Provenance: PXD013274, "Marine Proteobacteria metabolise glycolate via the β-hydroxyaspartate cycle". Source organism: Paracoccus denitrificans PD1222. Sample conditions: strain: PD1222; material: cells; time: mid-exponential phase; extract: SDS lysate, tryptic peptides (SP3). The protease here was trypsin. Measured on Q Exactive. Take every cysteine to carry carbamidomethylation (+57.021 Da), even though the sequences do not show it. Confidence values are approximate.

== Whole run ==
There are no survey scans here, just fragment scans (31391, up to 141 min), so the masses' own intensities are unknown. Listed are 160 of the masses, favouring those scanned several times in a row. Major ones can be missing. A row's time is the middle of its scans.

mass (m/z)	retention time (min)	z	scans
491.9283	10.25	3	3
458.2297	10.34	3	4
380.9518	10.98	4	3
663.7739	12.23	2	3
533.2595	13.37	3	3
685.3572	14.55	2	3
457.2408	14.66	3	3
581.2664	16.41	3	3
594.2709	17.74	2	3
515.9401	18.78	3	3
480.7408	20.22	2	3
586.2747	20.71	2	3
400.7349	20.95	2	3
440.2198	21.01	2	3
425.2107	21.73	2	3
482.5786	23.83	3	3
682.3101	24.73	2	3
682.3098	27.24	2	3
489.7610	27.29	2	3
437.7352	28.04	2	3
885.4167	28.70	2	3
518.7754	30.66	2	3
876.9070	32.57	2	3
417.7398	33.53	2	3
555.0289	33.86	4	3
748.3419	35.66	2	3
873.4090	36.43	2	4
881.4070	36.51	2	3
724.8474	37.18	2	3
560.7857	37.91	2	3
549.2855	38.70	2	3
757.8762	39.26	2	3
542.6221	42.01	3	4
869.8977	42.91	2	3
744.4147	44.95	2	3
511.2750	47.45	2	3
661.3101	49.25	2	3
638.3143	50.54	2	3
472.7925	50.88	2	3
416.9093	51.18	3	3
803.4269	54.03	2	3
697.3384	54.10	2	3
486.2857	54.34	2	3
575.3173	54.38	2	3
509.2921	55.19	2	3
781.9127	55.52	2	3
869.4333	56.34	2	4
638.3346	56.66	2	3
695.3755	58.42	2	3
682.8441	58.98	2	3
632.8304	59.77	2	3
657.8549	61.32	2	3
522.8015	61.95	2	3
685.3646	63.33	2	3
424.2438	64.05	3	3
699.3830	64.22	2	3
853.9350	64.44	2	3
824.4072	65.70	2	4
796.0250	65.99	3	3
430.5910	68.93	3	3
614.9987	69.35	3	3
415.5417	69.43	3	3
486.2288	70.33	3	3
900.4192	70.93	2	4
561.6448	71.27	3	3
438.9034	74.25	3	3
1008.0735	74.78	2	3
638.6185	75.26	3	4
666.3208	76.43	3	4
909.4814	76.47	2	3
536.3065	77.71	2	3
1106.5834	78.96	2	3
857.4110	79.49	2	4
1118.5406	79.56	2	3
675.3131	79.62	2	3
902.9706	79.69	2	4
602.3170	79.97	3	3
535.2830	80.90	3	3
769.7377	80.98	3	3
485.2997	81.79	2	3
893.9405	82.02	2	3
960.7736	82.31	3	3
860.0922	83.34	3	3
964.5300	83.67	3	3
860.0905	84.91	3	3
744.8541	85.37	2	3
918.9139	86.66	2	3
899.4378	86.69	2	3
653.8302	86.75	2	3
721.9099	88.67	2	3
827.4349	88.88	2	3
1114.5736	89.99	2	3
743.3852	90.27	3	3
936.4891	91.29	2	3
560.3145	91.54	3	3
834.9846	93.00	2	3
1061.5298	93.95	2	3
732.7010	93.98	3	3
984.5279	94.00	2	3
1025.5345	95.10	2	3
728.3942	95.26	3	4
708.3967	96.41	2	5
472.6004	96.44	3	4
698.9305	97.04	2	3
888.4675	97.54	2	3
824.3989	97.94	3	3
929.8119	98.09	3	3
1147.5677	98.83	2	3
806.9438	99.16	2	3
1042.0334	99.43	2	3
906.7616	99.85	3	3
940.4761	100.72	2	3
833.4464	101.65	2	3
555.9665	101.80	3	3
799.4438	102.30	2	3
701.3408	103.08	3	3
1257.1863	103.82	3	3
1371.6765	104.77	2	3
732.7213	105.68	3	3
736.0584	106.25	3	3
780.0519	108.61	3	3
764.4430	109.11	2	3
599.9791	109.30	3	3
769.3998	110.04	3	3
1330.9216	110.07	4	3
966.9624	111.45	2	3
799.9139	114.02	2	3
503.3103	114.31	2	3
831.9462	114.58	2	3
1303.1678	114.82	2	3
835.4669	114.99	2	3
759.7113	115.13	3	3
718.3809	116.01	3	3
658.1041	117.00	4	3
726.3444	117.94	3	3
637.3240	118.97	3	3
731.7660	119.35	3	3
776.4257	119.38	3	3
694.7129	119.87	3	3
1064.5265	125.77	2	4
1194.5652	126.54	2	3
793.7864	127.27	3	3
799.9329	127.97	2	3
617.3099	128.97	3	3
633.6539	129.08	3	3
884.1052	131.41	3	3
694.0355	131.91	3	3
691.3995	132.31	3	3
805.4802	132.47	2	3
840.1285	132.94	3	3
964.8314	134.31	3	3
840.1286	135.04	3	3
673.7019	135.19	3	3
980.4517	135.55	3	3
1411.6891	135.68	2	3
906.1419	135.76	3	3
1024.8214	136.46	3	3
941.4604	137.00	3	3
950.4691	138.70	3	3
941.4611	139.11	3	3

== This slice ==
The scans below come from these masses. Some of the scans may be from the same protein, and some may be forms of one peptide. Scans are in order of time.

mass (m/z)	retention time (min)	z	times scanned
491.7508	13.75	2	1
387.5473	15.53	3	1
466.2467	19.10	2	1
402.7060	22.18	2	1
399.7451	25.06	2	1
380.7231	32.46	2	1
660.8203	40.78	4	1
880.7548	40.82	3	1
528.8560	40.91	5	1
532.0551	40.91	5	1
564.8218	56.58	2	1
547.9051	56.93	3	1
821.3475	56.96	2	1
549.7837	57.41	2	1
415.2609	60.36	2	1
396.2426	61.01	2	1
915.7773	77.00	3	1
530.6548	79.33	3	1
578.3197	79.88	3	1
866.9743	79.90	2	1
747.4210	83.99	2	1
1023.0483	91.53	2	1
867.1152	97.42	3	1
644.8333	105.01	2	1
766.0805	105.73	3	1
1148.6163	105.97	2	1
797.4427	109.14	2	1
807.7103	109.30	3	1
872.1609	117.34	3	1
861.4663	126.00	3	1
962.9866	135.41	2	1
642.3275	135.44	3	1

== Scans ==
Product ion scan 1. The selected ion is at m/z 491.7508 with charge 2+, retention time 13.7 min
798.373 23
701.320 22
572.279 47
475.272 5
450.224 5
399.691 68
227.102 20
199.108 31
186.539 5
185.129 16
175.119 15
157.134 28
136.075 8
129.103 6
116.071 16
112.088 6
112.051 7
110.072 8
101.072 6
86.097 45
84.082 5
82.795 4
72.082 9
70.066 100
Candidate: LAPEGERNP
P(correct): 99%
Labelled peaks: 70.066 [immonium P] | 86.097 [immonium L/I] | 112.088 [immonium R-NH3] | 116.071 [y1] | 157.134 [a2] | 185.129 [b2] | 199.108 [int. PE-CO] | 227.102 [int. PE] | 399.691 [y7 2+] | 572.279 [y5] | 701.320 [y6] | 798.373 [y7]

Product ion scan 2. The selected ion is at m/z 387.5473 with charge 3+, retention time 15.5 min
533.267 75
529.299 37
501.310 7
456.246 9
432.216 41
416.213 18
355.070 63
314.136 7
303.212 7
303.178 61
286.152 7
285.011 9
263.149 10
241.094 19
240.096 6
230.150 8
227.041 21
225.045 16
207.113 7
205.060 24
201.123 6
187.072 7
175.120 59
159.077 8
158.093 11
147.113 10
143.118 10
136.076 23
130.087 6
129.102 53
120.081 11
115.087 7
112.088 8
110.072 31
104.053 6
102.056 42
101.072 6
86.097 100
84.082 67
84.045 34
Candidate: TKADIVTEGAR
P(correct): 99%
Labelled peaks: 84.045 [immonium E-H2O] | 84.082 [immonium K-NH3] | 86.097 [immonium L/I] | 102.056 [immonium E] | 112.088 [immonium R-NH3] | 158.093 [y1-NH3] | 159.077 [int. AD-CO] | 175.120 [y1] | 187.072 [int. AD] | 201.123 [int. VT] | 230.150 [b2] | 286.152 [y3-NH3] | 303.178 [y3] | 416.213 [b4] | 432.216 [y4] | 529.299 [b5] | 533.267 [y5]

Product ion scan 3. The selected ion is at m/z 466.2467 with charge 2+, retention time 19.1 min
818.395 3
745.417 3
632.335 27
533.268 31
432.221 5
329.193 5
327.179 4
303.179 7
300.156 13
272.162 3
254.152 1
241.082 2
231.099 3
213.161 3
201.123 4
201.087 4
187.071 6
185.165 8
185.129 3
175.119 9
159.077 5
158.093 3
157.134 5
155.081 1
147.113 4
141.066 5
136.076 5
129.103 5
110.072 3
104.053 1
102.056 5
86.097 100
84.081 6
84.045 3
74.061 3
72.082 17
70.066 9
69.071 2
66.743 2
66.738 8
Relative to scan 2, this peptide measures about 229.14 Da lighter. Shared peaks include that scan's y1, y3, y4 and y5. Shifted by that mass: scan 2's b4 to 187.071 (b2 here), b5 to 300.156 (b3 here).
Candidate: ADIVTEGAR
P(correct): 99%
Labelled peaks: 72.082 [immonium V] | 74.061 [immonium T] | 84.045 [immonium E-H2O] | 86.097 [immonium L/I] | 102.056 [immonium E] | 158.093 [y1-NH3] | 159.077 [a2] | 175.119 [y1] | 185.165 [int. IV-CO] | 187.071 [b2] | 201.123 [int. VT] | 213.161 [int. IV] | 231.099 [int. TE] | 272.162 [a3] | 300.156 [b3] | 303.179 [y3] | 432.221 [y4] | 533.268 [y5] | 632.335 [y6] | 745.417 [y7]

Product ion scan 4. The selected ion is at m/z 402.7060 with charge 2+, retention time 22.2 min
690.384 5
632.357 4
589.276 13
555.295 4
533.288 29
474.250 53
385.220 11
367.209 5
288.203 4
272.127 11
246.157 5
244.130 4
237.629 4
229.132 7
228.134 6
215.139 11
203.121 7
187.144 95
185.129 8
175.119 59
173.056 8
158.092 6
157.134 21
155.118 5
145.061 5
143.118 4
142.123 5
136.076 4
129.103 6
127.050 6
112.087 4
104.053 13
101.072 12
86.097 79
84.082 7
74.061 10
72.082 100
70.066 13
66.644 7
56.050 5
Candidate: GDVMGVAR
P(correct): 95%
Labelled peaks: 72.082 [immonium V] | 104.053 [immonium M] | 112.087 [immonium R-NH3] | 145.061 [a2] | 158.092 [y1-NH3] | 173.056 [b2] | 175.119 [y1] | 228.134 [int. GVA] | 229.132 [y2-NH3] | 244.130 [a3] | 246.157 [y2] | 272.127 [b3] | 385.220 [y4-NH3] | 533.288 [y5] | 632.357 [y6]

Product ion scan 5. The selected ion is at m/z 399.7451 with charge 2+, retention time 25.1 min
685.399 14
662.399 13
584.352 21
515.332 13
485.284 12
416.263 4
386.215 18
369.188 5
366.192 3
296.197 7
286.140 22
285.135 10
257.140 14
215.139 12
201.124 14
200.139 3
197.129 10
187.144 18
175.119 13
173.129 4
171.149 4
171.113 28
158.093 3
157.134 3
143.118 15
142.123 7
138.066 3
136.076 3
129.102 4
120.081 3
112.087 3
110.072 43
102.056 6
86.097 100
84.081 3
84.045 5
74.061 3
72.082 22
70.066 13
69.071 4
Candidate: ITVVPNR
P(correct): 99%
Labelled peaks: 70.066 [immonium P] | 72.082 [immonium V] | 74.061 [immonium T] | 86.097 [immonium L/I] | 112.087 [immonium R-NH3] | 158.093 [y1-NH3] | 173.129 [int. TV-CO] | 175.119 [y1] | 187.144 [a2] | 197.129 [b2-H2O] | 201.124 [int. TV] | 215.139 [b2] | 296.197 [b3-H2O] | 369.188 [y3-NH3] | 386.215 [y3] | 485.284 [y4] | 584.352 [y5] | 685.399 [y6]

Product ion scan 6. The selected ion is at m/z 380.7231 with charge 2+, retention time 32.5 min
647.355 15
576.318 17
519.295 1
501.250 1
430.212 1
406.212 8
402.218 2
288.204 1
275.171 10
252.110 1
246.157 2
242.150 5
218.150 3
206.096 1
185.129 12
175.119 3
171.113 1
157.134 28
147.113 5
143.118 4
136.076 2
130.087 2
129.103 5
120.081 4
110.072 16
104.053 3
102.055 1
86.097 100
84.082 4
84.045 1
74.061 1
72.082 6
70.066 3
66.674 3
Candidate: LAGIMGAK
P(correct): 99%
Labelled peaks: 84.082 [immonium K-NH3] | 86.097 [immonium L/I] | 104.053 [immonium M] | 129.103 [y1-H2O] | 130.087 [y1-NH3] | 143.118 [int. GI-CO] | 147.113 [y1] | 157.134 [a2] | 171.113 [int. GI] | 185.129 [b2] | 218.150 [y2] | 242.150 [b3] | 275.171 [y3] | 406.212 [y4] | 519.295 [y5] | 576.318 [y6] | 647.355 [y7]

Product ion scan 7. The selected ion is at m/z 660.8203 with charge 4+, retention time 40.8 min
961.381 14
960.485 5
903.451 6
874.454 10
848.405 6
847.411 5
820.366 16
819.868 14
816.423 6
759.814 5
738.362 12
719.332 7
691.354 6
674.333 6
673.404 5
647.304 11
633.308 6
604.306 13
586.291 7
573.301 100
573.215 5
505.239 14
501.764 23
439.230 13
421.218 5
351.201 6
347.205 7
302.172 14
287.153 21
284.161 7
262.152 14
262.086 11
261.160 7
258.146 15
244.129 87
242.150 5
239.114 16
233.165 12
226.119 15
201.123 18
Candidate: SLTHFDAQGQAHMVDVSDKPETAR
P(correct): 90%
Labelled peaks: 201.123 [b2] | 239.114 [int. TH] | 244.129 [int. DK] | 284.161 [b3-H2O] | 287.153 [y5 2+] | 302.172 [b3] | 347.205 [y3] | 351.201 [y6 2+] | 421.218 [b4-H2O] | 439.230 [b4] | 501.764 [y9 2+] | 573.301 [y5] | 586.291 [b5] | 647.304 [b12 2+] | 674.333 [y12 2+] | 816.423 [y7] | 819.868 [b15 2+] | 820.366 [b15 2+ iso1] | 903.451 [y8]

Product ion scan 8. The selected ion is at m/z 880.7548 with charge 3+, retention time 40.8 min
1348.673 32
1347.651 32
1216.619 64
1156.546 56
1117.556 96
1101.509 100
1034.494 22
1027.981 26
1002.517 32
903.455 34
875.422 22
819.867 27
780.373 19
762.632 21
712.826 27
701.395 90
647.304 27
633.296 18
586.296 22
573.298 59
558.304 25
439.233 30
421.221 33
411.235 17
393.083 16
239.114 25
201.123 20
Same neutral mass as scan 7, at another charge and at about the same time. Recurring here: scan 7's b2, b4, b5, b12 2+, b15 2+, y5 and y8.
Candidate: SLTHFDAQGQAHMVDVSDKPETAR
P(correct): 90%
Labelled peaks: 201.123 [b2] | 239.114 [int. TH] | 411.235 [a4] | 421.221 [b4-H2O] | 439.233 [b4] | 558.304 [a5] | 573.298 [y5] | 586.296 [b5] | 647.304 [b12 2+] | 701.395 [y6] | 712.826 [b13 2+] | 819.867 [b15 2+] | 903.455 [y8] | 1002.517 [y9] | 1027.981 [y19 2+] | 1034.494 [b19 2+] | 1101.509 [y20 2+] | 1117.556 [y10] | 1156.546 [b11] | 1216.619 [y11] | 1347.651 [y12]

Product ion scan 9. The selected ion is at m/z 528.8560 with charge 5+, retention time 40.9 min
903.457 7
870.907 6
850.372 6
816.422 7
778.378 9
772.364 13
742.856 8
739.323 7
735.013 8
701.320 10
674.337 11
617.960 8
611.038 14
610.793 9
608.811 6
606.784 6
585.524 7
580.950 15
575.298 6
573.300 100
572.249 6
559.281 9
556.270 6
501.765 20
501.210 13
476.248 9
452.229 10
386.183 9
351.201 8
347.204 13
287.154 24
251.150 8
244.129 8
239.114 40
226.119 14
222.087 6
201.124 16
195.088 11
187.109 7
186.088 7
The same neutral mass as scan 8, in a different charge state and at about the same time. The peaks in common include that scan's b2, y5 and y8.
Candidate: SLTHFDAQGQAHMVDVSDKPETAR
P(correct): 99%
Labelled peaks: 186.088 [int. QG] | 187.109 [int. VS] | 201.124 [b2] | 239.114 [int. TH] | 244.129 [int. DK] | 287.154 [y5 2+] | 347.204 [y3] | 351.201 [y6 2+] | 386.183 [int. THF] | 452.229 [y8 2+] | 476.248 [y4] | 501.210 [int. THFD] | 501.765 [y9 2+] | 556.270 [y5-NH3] | 559.281 [y10 2+] | 573.300 [y5] | 580.950 [y16 3+] | 608.811 [y11 2+] | 674.337 [y12 2+] | 701.320 [b6] | 742.856 [y13 2+] | 772.364 [b7] | 778.378 [y14 2+] | 816.422 [y7] | 903.457 [y8]

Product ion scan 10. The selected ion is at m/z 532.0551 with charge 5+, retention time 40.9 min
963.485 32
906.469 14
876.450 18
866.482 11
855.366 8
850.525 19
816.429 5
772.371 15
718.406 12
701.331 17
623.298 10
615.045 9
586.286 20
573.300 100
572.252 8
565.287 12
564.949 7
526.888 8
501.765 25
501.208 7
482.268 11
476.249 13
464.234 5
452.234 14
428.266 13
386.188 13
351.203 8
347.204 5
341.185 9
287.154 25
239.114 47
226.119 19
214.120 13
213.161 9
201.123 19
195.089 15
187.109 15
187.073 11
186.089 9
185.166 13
Relative to scan 7, the neutral mass is about 15.99 Da heavier. Recurring here: that scan's b2, y3, y5, y5 2+, y6 2+, y7 and y9 2+.
Candidate: SLTHFDAQGQAHM[Oxidation]VDVSDKPETAR
P(correct): 90%
Labelled peaks: 186.089 [int. QG] | 187.073 [int. DA] | 187.109 [int. VS] | 201.123 [b2] | 239.114 [int. TH] | 287.154 [y5 2+] | 341.185 [int. DKP] | 347.204 [y3] | 351.203 [y6 2+] | 386.188 [int. THF] | 452.234 [y8 2+] | 476.249 [y4] | 501.765 [y9 2+] | 573.300 [y5] | 586.286 [y16 3+] | 701.331 [b6] | 772.371 [b7] | 816.429 [y7]
Likely co-fragmented peptide: VGGMTEIEVK, charge 2, m/z 531.78; its peaks: 214.120 [b3] | 718.406 [y6] | 906.469 [y8] | 963.485 [y9]

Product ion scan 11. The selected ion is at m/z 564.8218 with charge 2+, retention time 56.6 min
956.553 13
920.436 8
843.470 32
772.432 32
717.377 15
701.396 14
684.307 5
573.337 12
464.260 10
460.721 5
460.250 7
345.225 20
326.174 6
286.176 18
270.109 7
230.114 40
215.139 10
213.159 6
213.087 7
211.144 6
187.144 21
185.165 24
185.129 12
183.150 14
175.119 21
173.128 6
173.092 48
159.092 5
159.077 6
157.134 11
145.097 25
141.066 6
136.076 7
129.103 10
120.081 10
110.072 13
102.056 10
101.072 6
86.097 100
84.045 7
Candidate: TALAAQLDGIR
P(correct): 99%
Labelled peaks: 84.045 [immonium Q-NH3] | 86.097 [immonium L/I] | 101.072 [immonium Q] | 145.097 [a2] | 157.134 [int. AL-CO] | 173.092 [b2] | 175.119 [y1] | 185.129 [int. AL] | 286.176 [b3] | 345.225 [y3] | 460.250 [y4] | 573.337 [y5] | 701.396 [y6] | 772.432 [y7] | 843.470 [y8] | 956.553 [y9]

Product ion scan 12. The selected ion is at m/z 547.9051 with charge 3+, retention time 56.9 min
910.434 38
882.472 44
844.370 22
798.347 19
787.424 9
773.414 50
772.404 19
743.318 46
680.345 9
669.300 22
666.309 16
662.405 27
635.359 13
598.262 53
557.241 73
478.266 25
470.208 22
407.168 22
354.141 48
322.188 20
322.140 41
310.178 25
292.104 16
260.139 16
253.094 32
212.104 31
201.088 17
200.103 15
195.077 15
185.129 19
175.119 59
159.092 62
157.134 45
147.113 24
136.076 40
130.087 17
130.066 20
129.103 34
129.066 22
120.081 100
Candidate: HDTPFAETWSCYK
P(correct): 99%
Labelled peaks: 120.081 [immonium F] | 129.103 [y1-H2O] | 130.087 [y1-NH3] | 136.076 [immonium Y] | 147.113 [y1] | 159.092 [immonium W] | 201.088 [int. AE] | 253.094 [b2] | 310.178 [y2] | 354.141 [b3] | 470.208 [y3] | 557.241 [y4] | 598.262 [b5] | 669.300 [b6] | 743.318 [y5] | 798.347 [b7] | 844.370 [y6]

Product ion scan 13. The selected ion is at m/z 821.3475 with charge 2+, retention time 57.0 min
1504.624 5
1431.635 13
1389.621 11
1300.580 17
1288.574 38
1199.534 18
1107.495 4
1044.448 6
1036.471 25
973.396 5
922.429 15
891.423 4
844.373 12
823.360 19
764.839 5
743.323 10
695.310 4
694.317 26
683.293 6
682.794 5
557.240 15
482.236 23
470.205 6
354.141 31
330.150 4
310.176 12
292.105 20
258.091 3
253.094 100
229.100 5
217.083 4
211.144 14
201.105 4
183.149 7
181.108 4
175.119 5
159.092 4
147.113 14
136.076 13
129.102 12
The same neutral mass as scan 12, at another charge and at about the same time. Shared peaks include scan 12's b2, b3, y1, y2, y3, y4, y5 and y6.
Candidate: HDTPFAETWSCYK
P(correct): 90%
Labelled peaks: 129.102 [y1-H2O] | 136.076 [immonium Y] | 147.113 [y1] | 159.092 [immonium W] | 217.083 [int. DT] | 253.094 [b2] | 310.176 [y2] | 354.141 [b3] | 470.205 [y3] | 557.240 [y4] | 695.310 [y11 2+] | 743.323 [y5] | 844.373 [y6] | 973.396 [y7] | 1044.448 [y8] | 1288.574 [y10] | 1389.621 [y11] | 1504.624 [y12]
Likely co-fragmented peptide: LPMTYNVEPDGSYR, charge 2, m/z 821.38; its peaks: 175.119 [y1] | 211.144 [b2] | 482.236 [y4] | 694.317 [y6] | 823.360 [y7] | 922.429 [y8] | 1036.471 [y9] | 1199.534 [y10] | 1300.580 [y11]

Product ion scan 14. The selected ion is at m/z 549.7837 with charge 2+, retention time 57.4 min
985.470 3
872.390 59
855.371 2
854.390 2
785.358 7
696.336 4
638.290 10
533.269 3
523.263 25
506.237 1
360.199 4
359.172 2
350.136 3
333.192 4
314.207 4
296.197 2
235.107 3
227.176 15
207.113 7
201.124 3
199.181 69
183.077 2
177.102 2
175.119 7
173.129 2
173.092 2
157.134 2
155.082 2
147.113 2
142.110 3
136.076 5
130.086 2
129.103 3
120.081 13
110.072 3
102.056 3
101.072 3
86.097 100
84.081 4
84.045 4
Candidate: LISFDYGQR
P(correct): 99%
Labelled peaks: 84.045 [immonium Q-NH3] | 86.097 [immonium L/I] | 101.072 [immonium Q] | 120.081 [immonium F] | 136.076 [immonium Y] | 173.129 [int. IS-CO] | 175.119 [y1] | 199.181 [a2] | 201.124 [int. IS] | 207.113 [int. SF-CO] | 227.176 [b2] | 235.107 [int. SF] | 296.197 [b3-H2O] | 314.207 [b3] | 350.136 [int. SFD] | 360.199 [y3] | 506.237 [y4-NH3] | 523.263 [y4] | 638.290 [y5] | 785.358 [y6] | 855.371 [y7-NH3] | 872.390 [y7] | 985.470 [y8]

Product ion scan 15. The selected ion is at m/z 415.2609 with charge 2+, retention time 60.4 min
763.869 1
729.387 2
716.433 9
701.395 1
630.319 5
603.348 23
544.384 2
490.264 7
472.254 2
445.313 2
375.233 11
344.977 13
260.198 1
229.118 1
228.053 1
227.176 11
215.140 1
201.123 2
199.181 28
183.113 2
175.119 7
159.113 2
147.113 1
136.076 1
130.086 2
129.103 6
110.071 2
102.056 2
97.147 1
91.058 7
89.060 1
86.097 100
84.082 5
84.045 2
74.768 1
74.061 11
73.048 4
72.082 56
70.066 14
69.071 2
Candidate: ILIDLSR
P(correct): 95%
Labelled peaks: 86.097 [immonium L/I] | 175.119 [y1] | 183.113 [int. LS-H2O] | 199.181 [a2] | 201.123 [int. LS] | 227.176 [b2] | 229.118 [int. ID] | 375.233 [y3] | 472.254 [y4-H2O] | 490.264 [y4] | 603.348 [y5] | 716.433 [y6]

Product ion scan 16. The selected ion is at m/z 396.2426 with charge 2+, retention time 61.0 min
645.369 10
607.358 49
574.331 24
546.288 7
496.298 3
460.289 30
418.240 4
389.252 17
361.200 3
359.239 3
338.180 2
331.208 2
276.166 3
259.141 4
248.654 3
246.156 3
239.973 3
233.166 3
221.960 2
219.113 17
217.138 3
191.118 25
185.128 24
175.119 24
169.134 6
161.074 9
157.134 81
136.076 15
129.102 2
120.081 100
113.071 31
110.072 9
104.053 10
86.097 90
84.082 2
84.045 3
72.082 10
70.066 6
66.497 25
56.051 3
Candidate: ALFALTR
P(correct): 99%
Labelled peaks: 86.097 [immonium L/I] | 120.081 [immonium F] | 157.134 [a2] | 175.119 [y1] | 185.128 [b2] | 191.118 [int. FA-CO] | 219.113 [int. FA] | 259.141 [y2-NH3] | 276.166 [y2] | 389.252 [y3] | 460.289 [y4] | 607.358 [y5]

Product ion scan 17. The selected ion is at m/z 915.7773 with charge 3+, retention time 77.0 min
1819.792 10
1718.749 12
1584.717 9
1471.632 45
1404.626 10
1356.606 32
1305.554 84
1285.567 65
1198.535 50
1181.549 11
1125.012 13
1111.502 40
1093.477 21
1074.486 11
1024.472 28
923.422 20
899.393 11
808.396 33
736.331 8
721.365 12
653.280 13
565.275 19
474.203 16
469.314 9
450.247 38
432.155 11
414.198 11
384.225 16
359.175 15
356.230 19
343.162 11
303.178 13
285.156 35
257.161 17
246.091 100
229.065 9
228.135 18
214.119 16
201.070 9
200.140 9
Candidate: GVGAVLTGSALTGGAEVPDGHYAEETMR
P(correct): 90%
Labelled peaks: 214.119 [b3] | 228.135 [int. VGA] | 257.161 [a4] | 285.156 [b4] | 356.230 [a5] | 384.225 [b5] | 653.280 [y11 2+] | 736.331 [y6] | 899.393 [y7] | 1074.486 [y21 2+] | 1093.477 [y9] | 1125.012 [y22 2+] | 1181.549 [y23 2+] | 1305.554 [y11] | 1404.626 [y12] | 1718.749 [y16] | 1819.792 [y17]
Likely co-fragmented peptide: MNIDASSSTDSGVDFGAR, charge 2, m/z 915.40; its peaks: 246.091 [b2] | 303.178 [y3] | 359.175 [b3] | 450.247 [y4] | 474.203 [b4] | 565.275 [y5] | 721.365 [y7] | 808.396 [y8] | 923.422 [y9] | 1024.472 [y10] | 1111.502 [y11] | 1198.535 [y12] | 1285.567 [y13] | 1356.606 [y14] | 1471.632 [y15] | 1584.717 [y16]

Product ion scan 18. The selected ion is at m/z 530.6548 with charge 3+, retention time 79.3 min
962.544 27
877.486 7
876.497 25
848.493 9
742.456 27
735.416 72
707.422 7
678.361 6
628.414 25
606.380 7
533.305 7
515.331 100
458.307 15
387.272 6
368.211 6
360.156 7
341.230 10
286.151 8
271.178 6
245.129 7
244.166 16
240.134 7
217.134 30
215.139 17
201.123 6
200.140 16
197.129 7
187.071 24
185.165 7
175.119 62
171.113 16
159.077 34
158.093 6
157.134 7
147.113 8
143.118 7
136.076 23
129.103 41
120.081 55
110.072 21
Candidate: LARPPAEINIGALVR
P(correct): 99%
Labelled peaks: 143.118 [int. IG-CO] | 157.134 [a2] | 158.093 [y1-NH3] | 171.113 [int. IG] | 175.119 [y1] | 341.230 [b3] | 368.211 [b7 2+] | 387.272 [y3] | 458.307 [y4] | 515.331 [y5] | 628.414 [y6] | 707.422 [a7] | 735.416 [b7] | 742.456 [y7] | 848.493 [b8] | 962.544 [b9]

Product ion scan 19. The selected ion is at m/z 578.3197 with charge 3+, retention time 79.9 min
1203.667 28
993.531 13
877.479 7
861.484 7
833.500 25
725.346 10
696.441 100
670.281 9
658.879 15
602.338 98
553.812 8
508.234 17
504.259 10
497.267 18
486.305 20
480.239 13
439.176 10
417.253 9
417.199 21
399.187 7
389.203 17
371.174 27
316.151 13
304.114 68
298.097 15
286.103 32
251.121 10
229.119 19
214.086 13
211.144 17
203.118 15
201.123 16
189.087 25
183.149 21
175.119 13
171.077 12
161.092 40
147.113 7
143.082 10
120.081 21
Candidate: TSDLIPLCHPLPITR
P(correct): 99%
Labelled peaks: 161.092 [a2] | 171.077 [b2-H2O] | 175.119 [y1] | 183.149 [int. IP-CO] | 189.087 [b2] | 201.123 [int. DL-CO] | 211.144 [int. IP] | 229.119 [int. DL] | 286.103 [b3-H2O] | 298.097 [int. CH] | 304.114 [b3] | 316.151 [int. SDL] | 371.174 [int. PLC] | 389.203 [a4] | 399.187 [b4-H2O] | 417.199 [b4] | 417.253 [y7 2+] | 486.305 [y4] | 497.267 [y8 2+] | 508.234 [int. PLCH] | 553.812 [y9 2+] | 602.338 [y10 2+] | 658.879 [y11 2+] | 696.441 [y6] | 833.500 [y7] | 993.531 [y8] | 1203.667 [y10]

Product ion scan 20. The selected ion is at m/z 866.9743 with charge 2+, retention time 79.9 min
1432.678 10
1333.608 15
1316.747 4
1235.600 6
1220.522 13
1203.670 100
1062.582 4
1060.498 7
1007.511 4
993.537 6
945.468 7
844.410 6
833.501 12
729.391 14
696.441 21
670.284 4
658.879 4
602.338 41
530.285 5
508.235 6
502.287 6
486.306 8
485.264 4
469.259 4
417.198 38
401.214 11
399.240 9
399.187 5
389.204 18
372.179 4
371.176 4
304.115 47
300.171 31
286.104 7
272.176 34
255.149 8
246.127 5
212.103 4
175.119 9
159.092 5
Same neutral mass as scan 19, in a different charge state and at about the same time. Recurring here: that scan's y1, y4, y6, y7, y8, y10, y10 2+ and y11 2+.
Candidate: TSDLIPLCHPLPITR
P(correct): 99%
Labelled peaks: 175.119 [y1] | 286.104 [b3-H2O] | 304.115 [b3] | 371.176 [int. PLC] | 389.204 [a4] | 399.187 [b4-H2O] | 417.198 [b4] | 486.306 [y4] | 502.287 [a5] | 508.235 [int. PLCH] | 530.285 [b5] | 602.338 [y10 2+] | 658.879 [y11 2+] | 696.441 [y6] | 729.391 [b13 2+] | 833.501 [y7] | 993.537 [y8] | 1203.670 [y10] | 1316.747 [y11]

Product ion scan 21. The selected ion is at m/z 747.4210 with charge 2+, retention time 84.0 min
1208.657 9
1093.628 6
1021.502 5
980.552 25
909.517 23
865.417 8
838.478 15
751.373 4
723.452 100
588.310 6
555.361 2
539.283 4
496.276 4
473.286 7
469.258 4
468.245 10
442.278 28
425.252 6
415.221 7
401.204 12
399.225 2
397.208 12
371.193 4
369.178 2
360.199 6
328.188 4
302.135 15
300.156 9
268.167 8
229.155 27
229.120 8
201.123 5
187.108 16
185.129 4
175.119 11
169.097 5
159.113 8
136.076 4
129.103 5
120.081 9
Candidate: VSVDLAADPALPGIR
P(correct): 99%
Labelled peaks: 159.113 [a2] | 169.097 [b2-H2O] | 175.119 [y1] | 185.129 [int. LA] | 187.108 [b2] | 201.123 [int. DL-CO] | 229.120 [int. DL] | 268.167 [b3-H2O] | 300.156 [int. DLA] | 302.135 [int. SVD] | 328.188 [int. VDL] | 371.193 [int. DLAA] | 397.208 [int. DPAL] | 399.225 [int. VDLA] | 401.204 [b4] | 415.221 [int. SVDL] | 425.252 [y4-NH3] | 442.278 [y4] | 496.276 [b5-H2O] | 555.361 [y5] | 723.452 [y7] | 838.478 [y8] | 909.517 [y9] | 980.552 [y10] | 1093.628 [y11] | 1208.657 [y12]

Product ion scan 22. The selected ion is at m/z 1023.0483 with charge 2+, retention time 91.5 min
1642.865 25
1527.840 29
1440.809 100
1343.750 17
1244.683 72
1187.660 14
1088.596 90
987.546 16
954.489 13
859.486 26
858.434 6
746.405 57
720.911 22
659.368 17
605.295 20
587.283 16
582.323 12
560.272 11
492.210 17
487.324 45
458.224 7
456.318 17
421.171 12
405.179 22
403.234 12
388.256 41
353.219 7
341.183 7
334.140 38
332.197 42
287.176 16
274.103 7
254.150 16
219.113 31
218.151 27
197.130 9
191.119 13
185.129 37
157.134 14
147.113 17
Candidate: IAFADSPVGVTQISGDVGIAK
P(correct): 99%
Labelled peaks: 147.113 [y1] | 157.134 [a2] | 185.129 [b2] | 191.119 [int. AF-CO] | 197.130 [int. PV] | 218.151 [y2] | 219.113 [int. AF] | 254.150 [int. PVG] | 274.103 [int. ADS] | 332.197 [b3] | 334.140 [int. FAD] | 341.183 [int. SPVG] | 353.219 [int. PVGV] | 388.256 [y4] | 403.234 [b4] | 405.179 [int. AFAD] | 421.171 [int. FADS] | 487.324 [y5] | 582.323 [int. PVGVTQ] | 587.283 [b6-H2O] | 605.295 [b6] | 659.368 [y7] | 720.911 [y15 2+] | 746.405 [y8] | 858.434 [b9] | 859.486 [y9] | 987.546 [y10] | 1088.596 [y11] | 1187.660 [y12] | 1244.683 [y13] | 1343.750 [y14] | 1440.809 [y15] | 1527.840 [y16] | 1642.865 [y17]

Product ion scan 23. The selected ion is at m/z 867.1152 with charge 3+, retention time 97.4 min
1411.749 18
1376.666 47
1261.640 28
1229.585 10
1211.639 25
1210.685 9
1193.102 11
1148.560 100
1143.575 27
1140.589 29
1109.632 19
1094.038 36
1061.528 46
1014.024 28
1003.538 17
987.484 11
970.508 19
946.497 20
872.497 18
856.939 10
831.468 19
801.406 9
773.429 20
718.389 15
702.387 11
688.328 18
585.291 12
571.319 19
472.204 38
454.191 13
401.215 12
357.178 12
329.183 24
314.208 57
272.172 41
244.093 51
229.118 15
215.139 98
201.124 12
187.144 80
Candidate: TIVVCSGGLDSVSLAHMVAAQGGLTR
P(correct): 99%
Labelled peaks: 187.144 [a2] | 201.124 [int. SL] | 215.139 [b2] | 229.118 [int. LD] | 314.208 [b3] | 329.183 [int. GGLT] | 702.387 [y7] | 773.429 [y8] | 856.939 [y17 2+] | 872.497 [y9] | 970.508 [y20 2+] | 1003.538 [y10] | 1014.024 [y21 2+] | 1094.038 [y22 2+] | 1140.589 [y11] | 1143.575 [y23 2+] | 1193.102 [y24 2+] | 1211.639 [y12] | 1411.749 [y14]
Likely co-fragmented peptide: AGDIDLSDDIFGLEPR, charge 2, m/z 866.92; its peaks: 244.093 [b3] | 272.172 [y2] | 357.178 [b4] | 401.215 [y3] | 472.204 [b5] | 571.319 [y5] | 585.291 [b6] | 718.389 [y6] | 831.468 [y7] | 946.497 [y8] | 1061.528 [y9] | 1148.560 [y10] | 1261.640 [y11] | 1376.666 [y12]

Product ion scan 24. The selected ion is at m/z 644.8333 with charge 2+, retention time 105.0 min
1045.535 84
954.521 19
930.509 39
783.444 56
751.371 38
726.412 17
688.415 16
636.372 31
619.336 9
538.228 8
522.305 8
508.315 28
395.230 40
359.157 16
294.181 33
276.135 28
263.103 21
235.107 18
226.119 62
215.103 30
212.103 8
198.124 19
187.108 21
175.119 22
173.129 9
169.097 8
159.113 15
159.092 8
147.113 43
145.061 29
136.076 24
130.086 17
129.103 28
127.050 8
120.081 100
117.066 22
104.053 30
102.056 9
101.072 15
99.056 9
Candidate: GSVDFFQLTFK
P(correct): 99%
Labelled peaks: 101.072 [immonium Q] | 117.066 [a2] | 120.081 [immonium F] | 127.050 [b2-H2O] | 129.103 [y1-H2O] | 130.086 [y1-NH3] | 145.061 [b2] | 147.113 [y1] | 159.113 [int. SV-CO] | 169.097 [int. SV-H2O] | 187.108 [int. SV] | 215.103 [int. VD] | 226.119 [b3-H2O] | 235.107 [int. DF-CO] | 263.103 [int. DF] | 276.135 [int. FQ] | 294.181 [y2] | 359.157 [b4] | 395.230 [y3] | 508.315 [y4] | 538.228 [int. DFFQ] | 636.372 [y5] | 783.444 [y6] | 930.509 [y7] | 1045.535 [y8]
Likely co-fragmented peptide: KAGGADLILDMVGGDYIAR, charge 3, m/z 645.67; its peaks: 175.119 [y1] | 522.305 [y4] | 726.412 [b8] | 751.371 [y7] | 954.521 [b10]

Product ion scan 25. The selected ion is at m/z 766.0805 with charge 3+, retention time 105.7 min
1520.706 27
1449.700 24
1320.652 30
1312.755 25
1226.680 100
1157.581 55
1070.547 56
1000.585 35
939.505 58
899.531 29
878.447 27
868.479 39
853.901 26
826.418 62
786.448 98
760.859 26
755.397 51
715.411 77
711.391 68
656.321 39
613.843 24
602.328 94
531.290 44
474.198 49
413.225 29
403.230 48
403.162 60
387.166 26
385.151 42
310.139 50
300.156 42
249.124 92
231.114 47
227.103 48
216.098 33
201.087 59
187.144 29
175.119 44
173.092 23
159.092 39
Candidate: EAVAEGVVIMAPETLALAQGGAAK
P(correct): 90%
Runners-up: AEVAEGVVIMAPETLALAQGGAAK, probability 5%
The peaks leave doubt about the order of one residue pair.
Labelled peaks (top candidate): 173.092 [a2] | 201.087 [b2] | 227.103 [int. PE] | 300.156 [b3] | 403.230 [y5] | 531.290 [y6] | 602.328 [y7] | 613.843 [y13 2+] | 656.321 [b7] | 715.411 [y8] | 755.397 [b8] | 786.448 [y9] | 868.479 [b9] | 899.531 [y10] | 1000.585 [y11] | 1070.547 [b11] | 1226.680 [y13]
Likely co-fragmented peptide: EFSGAVWAEYSMLDGQLTHR, charge 3, m/z 766.36; its peaks: 175.119 [y1] | 413.225 [y3] | 711.391 [y6] | 826.418 [y7] | 939.505 [y8] | 1157.581 [y10]

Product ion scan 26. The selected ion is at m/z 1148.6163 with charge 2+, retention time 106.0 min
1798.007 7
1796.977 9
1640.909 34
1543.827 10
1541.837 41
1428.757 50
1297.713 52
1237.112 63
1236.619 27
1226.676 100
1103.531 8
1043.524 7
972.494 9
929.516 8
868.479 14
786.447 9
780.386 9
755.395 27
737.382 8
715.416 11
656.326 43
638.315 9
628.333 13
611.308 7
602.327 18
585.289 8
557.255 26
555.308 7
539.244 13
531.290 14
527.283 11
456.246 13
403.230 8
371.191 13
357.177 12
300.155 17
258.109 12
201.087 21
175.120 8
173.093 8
Same neutral mass as scan 25, in a different charge state and at about the same time. Shared peaks include that scan's b8, b9, y5, y6, y7, y8, y9 and y13.
Candidate: EAVAEGVVIMAPETLALAQGGAAK
P(correct): 99%
Labelled peaks: 173.093 [a2] | 201.087 [b2] | 258.109 [int. AEG] | 300.155 [b3] | 357.177 [int. VAEG] | 371.191 [b4] | 403.230 [y5] | 531.290 [y6] | 539.244 [b6-H2O] | 557.255 [b6] | 602.327 [y7] | 628.333 [a7] | 638.315 [b7-H2O] | 656.326 [b7] | 715.416 [y8] | 737.382 [b8-H2O] | 755.395 [b8] | 786.447 [y9] | 868.479 [b9] | 1226.676 [y13] | 1297.713 [y14] | 1428.757 [y15] | 1541.837 [y16] | 1640.909 [y17]

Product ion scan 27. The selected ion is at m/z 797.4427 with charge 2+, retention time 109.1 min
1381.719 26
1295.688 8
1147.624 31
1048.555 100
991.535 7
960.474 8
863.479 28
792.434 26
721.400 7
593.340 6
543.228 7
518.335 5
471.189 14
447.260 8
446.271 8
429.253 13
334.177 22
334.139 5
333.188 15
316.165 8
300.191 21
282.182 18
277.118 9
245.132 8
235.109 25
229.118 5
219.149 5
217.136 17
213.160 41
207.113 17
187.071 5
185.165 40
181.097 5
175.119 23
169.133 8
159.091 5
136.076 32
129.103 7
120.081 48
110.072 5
Candidate: LVSFVGQAAQFIASR
P(correct): 99%
Labelled peaks: 120.081 [immonium F] | 175.119 [y1] | 185.165 [a2] | 207.113 [int. SF-CO] | 213.160 [b2] | 235.109 [int. SF] | 282.182 [b3-H2O] | 300.191 [b3] | 316.165 [y3-NH3] | 333.188 [y3] | 334.177 [int. VSF] | 429.253 [b4-H2O] | 446.271 [y4] | 447.260 [b4] | 593.340 [y5] | 721.400 [y6] | 792.434 [y7] | 863.479 [y8] | 991.535 [y9] | 1048.555 [y10] | 1147.624 [y11] | 1381.719 [y13]

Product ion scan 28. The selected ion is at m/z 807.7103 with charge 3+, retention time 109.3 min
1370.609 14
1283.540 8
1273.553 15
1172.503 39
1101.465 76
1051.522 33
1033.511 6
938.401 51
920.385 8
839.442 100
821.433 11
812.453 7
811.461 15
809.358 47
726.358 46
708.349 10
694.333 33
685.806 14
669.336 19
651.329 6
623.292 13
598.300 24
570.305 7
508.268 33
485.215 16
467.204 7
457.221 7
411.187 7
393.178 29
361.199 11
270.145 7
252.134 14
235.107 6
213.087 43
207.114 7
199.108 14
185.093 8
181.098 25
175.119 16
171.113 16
Candidate: EAFHLAGIPDPTAYEDADFWR
P(correct): 99%
Labelled peaks: 171.113 [int. GI] | 175.119 [y1] | 181.098 [int. PT-H2O] | 185.093 [int. PD-CO] | 199.108 [int. PT] | 207.114 [int. AY-CO] | 213.087 [int. PD] | 235.107 [int. AY] | 252.134 [int. PTA-H2O] | 270.145 [int. PTA] | 361.199 [y2] | 411.187 [int. PDPT] | 457.221 [a4] | 467.204 [b4-H2O] | 485.215 [b4] | 508.268 [y3] | 570.305 [a5] | 598.300 [b5] | 623.292 [y4] | 651.329 [b6-H2O] | 669.336 [b6] | 685.806 [y11 2+] | 694.333 [y5] | 708.349 [b7-H2O] | 726.358 [b7] | 809.358 [y6] | 821.433 [b8-H2O] | 839.442 [b8] | 920.385 [y7-H2O] | 938.401 [y7] | 1033.511 [b10-H2O] | 1051.522 [b10] | 1101.465 [y8] | 1172.503 [y9] | 1273.553 [y10] | 1370.609 [y11]

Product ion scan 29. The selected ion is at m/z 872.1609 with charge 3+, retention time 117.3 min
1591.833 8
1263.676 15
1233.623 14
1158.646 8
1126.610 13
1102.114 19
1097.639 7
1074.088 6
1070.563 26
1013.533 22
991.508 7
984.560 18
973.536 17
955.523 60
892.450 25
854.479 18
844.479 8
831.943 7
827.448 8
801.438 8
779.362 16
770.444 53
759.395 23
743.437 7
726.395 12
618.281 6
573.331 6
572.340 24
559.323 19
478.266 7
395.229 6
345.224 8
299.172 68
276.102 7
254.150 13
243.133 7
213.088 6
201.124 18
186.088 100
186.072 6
Candidate: GQLLGSIGLIASIQHLGADPTPSQLK
P(correct): 90%
Labelled peaks: 186.088 [b2] | 201.124 [int. SI] | 213.088 [int. DP] | 299.172 [b3] | 395.229 [b4-NH3] | 572.340 [y5] | 770.444 [y7] | 831.943 [y16 2+] | 973.536 [y19 2+] | 1013.533 [y10] | 1102.114 [y22 2+] | 1126.610 [y11] | 1158.646 [y23 2+] | 1263.676 [y12] | 1591.833 [y15]
Likely co-fragmented peptide: FADVNAIDIELDTEDPDAIVDAVR, charge 3, m/z 872.76; its peaks: 345.224 [y3] | 559.323 [y5] | 743.437 [y7] | 955.523 [y9]

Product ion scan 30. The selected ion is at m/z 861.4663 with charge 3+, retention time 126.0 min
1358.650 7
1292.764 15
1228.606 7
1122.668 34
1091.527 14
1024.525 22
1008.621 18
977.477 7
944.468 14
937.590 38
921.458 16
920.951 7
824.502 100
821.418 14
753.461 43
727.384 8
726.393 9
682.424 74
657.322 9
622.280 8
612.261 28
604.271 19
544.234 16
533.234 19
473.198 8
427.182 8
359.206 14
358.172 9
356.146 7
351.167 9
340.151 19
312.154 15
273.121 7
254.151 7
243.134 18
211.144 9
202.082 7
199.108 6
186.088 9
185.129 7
Candidate: ASGYATAPEESLLGINAIAAPILSPR
P(correct): 90%
Labelled peaks: 185.129 [int. AI] | 186.088 [int. NA] | 211.144 [int. PI] | 356.146 [int. PEE] | 359.206 [y3] | 427.182 [int. APEE] | 533.234 [b6-H2O] | 604.271 [b7-H2O] | 622.280 [b7] | 682.424 [y6] | 753.461 [y7] | 824.502 [y8] | 937.590 [y9] | 1008.621 [y10] | 1122.668 [y11] | 1292.764 [y13]

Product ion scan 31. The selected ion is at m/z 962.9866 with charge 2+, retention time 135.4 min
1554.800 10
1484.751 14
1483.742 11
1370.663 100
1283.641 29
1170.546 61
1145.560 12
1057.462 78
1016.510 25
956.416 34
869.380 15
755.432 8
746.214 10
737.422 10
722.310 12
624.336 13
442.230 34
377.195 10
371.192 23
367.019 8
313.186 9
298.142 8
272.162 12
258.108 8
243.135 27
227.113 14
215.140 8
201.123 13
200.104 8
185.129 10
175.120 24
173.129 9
Candidate: LEQALSLLTSFTEDMAR
P(correct): 99%
Labelled peaks: 173.129 [int. LS-CO] | 175.120 [y1] | 185.129 [int. AL] | 200.104 [int. QA] | 201.123 [int. LS] | 215.140 [a2] | 243.135 [b2] | 258.108 [int. EQ] | 272.162 [int. ALS] | 313.186 [int. QAL] | 371.192 [b3] | 377.195 [y3] | 442.230 [b4] | 624.336 [b6-H2O] | 722.310 [y6] | 737.422 [b7-H2O] | 755.432 [b7] | 869.380 [y7] | 956.416 [y8] | 1057.462 [y9] | 1170.546 [y10] | 1283.641 [y11] | 1370.663 [y12] | 1483.742 [y13] | 1484.751 [y13 iso1] | 1554.800 [y14]

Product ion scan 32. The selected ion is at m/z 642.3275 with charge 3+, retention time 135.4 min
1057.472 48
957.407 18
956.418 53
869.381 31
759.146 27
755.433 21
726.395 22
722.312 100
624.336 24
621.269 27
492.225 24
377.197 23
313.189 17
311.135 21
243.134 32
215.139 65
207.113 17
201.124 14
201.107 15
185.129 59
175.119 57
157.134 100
The same neutral mass as scan 31, at another charge and at about the same time. Recurring here: scan 31's b2, b7, y1, y3, y6, y7, y8 and y9.
Candidate: LEQALSLLTSFTEDMAR
P(correct): 99%
Labelled peaks: 157.134 [int. AL-CO] | 175.119 [y1] | 185.129 [int. AL] | 201.124 [int. LS] | 215.139 [a2] | 243.134 [b2] | 311.135 [y5 2+] | 313.189 [int. QAL] | 377.197 [y3] | 492.225 [y4] | 621.269 [y5] | 624.336 [b6-H2O] | 722.312 [y6] | 755.433 [b7] | 869.381 [y7] | 956.418 [y8] | 1057.472 [y9]

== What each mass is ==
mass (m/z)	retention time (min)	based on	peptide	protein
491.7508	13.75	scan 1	LAPEGERNP	Transcriptional regulator, GntR family (A1B4W8)
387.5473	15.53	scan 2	TKADIVTEGAR	queC
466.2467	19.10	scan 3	ADIVTEGAR	queC
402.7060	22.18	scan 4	GDVMGVAR	moaC
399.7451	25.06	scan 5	ITVVPNR	queC
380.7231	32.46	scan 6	LAGIMGAK	moaC
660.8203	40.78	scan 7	SLTHFDAQGQAHMVDVSDKPETAR	moaC
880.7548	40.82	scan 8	SLTHFDAQGQAHMVDVSDKPETAR	moaC
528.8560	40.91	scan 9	SLTHFDAQGQAHMVDVSDKPETAR	moaC
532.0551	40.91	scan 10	SLTHFDAQGQAHM[Oxidation]VDVSDKPETAR	moaC
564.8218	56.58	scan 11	TALAAQLDGIR	Transcriptional regulator, IclR family (A1B7Q5)
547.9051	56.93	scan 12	HDTPFAETWSCYK	queC
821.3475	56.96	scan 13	HDTPFAETWSCYK	queC
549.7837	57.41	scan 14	LISFDYGQR	queC
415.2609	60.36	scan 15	ILIDLSR	Alcohol dehydrogenase, zinc-binding domain protein (A1BBZ6)
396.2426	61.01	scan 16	ALFALTR	Transcriptional regulator, IclR family (A1B7Q5)
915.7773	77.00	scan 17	GVGAVLTGSALTGGAEVPDGHYAEETMR	queC
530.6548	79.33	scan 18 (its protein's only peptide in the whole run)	LARPPAEINIGALVR	Transcriptional regulator, BadM/Rrf2 family (A1B2P3) (rests on one peptide)
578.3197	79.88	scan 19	TSDLIPLCHPLPITR	moaC
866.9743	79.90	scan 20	TSDLIPLCHPLPITR	moaC
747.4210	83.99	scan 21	VSVDLAADPALPGIR	moaC
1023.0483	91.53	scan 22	IAFADSPVGVTQISGDVGIAK	Transcriptional regulator, IclR family (A1B7Q5)
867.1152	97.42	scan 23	TIVVCSGGLDSVSLAHMVAAQGGLTR	queC
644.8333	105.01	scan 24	GSVDFFQLTFK	Alcohol dehydrogenase, zinc-binding domain protein (A1BBZ6)
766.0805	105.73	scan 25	EAVAEGVVIMAPETLALAQGGAAK	moaC
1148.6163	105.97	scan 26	EAVAEGVVIMAPETLALAQGGAAK	moaC
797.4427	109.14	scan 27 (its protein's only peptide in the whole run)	LVSFVGQAAQFIASR	AI-2E family transporter (A1BC04) (rests on one peptide)
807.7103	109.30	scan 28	EAFHLAGIPDPTAYEDADFWR	queC
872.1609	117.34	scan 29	GQLLGSIGLIASIQHLGADPTPSQLK	Transcriptional regulator, IclR family (A1B7Q5)
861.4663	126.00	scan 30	ASGYATAPEESLLGINAIAAPILSPR	Transcriptional regulator, IclR family (A1B7Q5)
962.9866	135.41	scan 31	LEQALSLLTSFTEDMAR	Transcriptional regulator, GntR family (A1B4W8)
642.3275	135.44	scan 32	LEQALSLLTSFTEDMAR	Transcriptional regulator, GntR family (A1B4W8)

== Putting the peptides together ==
- Scans 1, 31 and 32: 2 peptides of Transcriptional regulator, GntR family (Pden_2475, A1B4W8). These scans cover residues 88-104 and 247-255 of its 255 residues.
- Scans 2, 3, 5, 12, 13, 14, 17, 23 and 28: 8 peptides of 7-cyano-7-deazaguanine synthase (queC, A1B9Q5). These scans cover residues 3-37, 63-97, 164-187 and 204-224 of its 233 residues.
- Scans 4, 6, 7, 8, 9, 10, 19, 20, 21, 25 and 26: 6 peptides of Cyclic pyranopterin monophosphate synthase (moaC, A1B3Y8). These scans cover residues 2-65 and 67-96 of its 157 residues.
- Scans 11, 16, 22, 29 and 30: 5 peptides of Transcriptional regulator, IclR family (Pden_3479, A1B7Q5). These scans cover residues 20-40 and 174-243 of its 251 residues.
- Scans 15 and 24: 2 peptides of Alcohol dehydrogenase, zinc-binding domain protein (Pden_4980, A1BBZ6). These scans cover residues 281-291 and 351-357 of its 357 residues.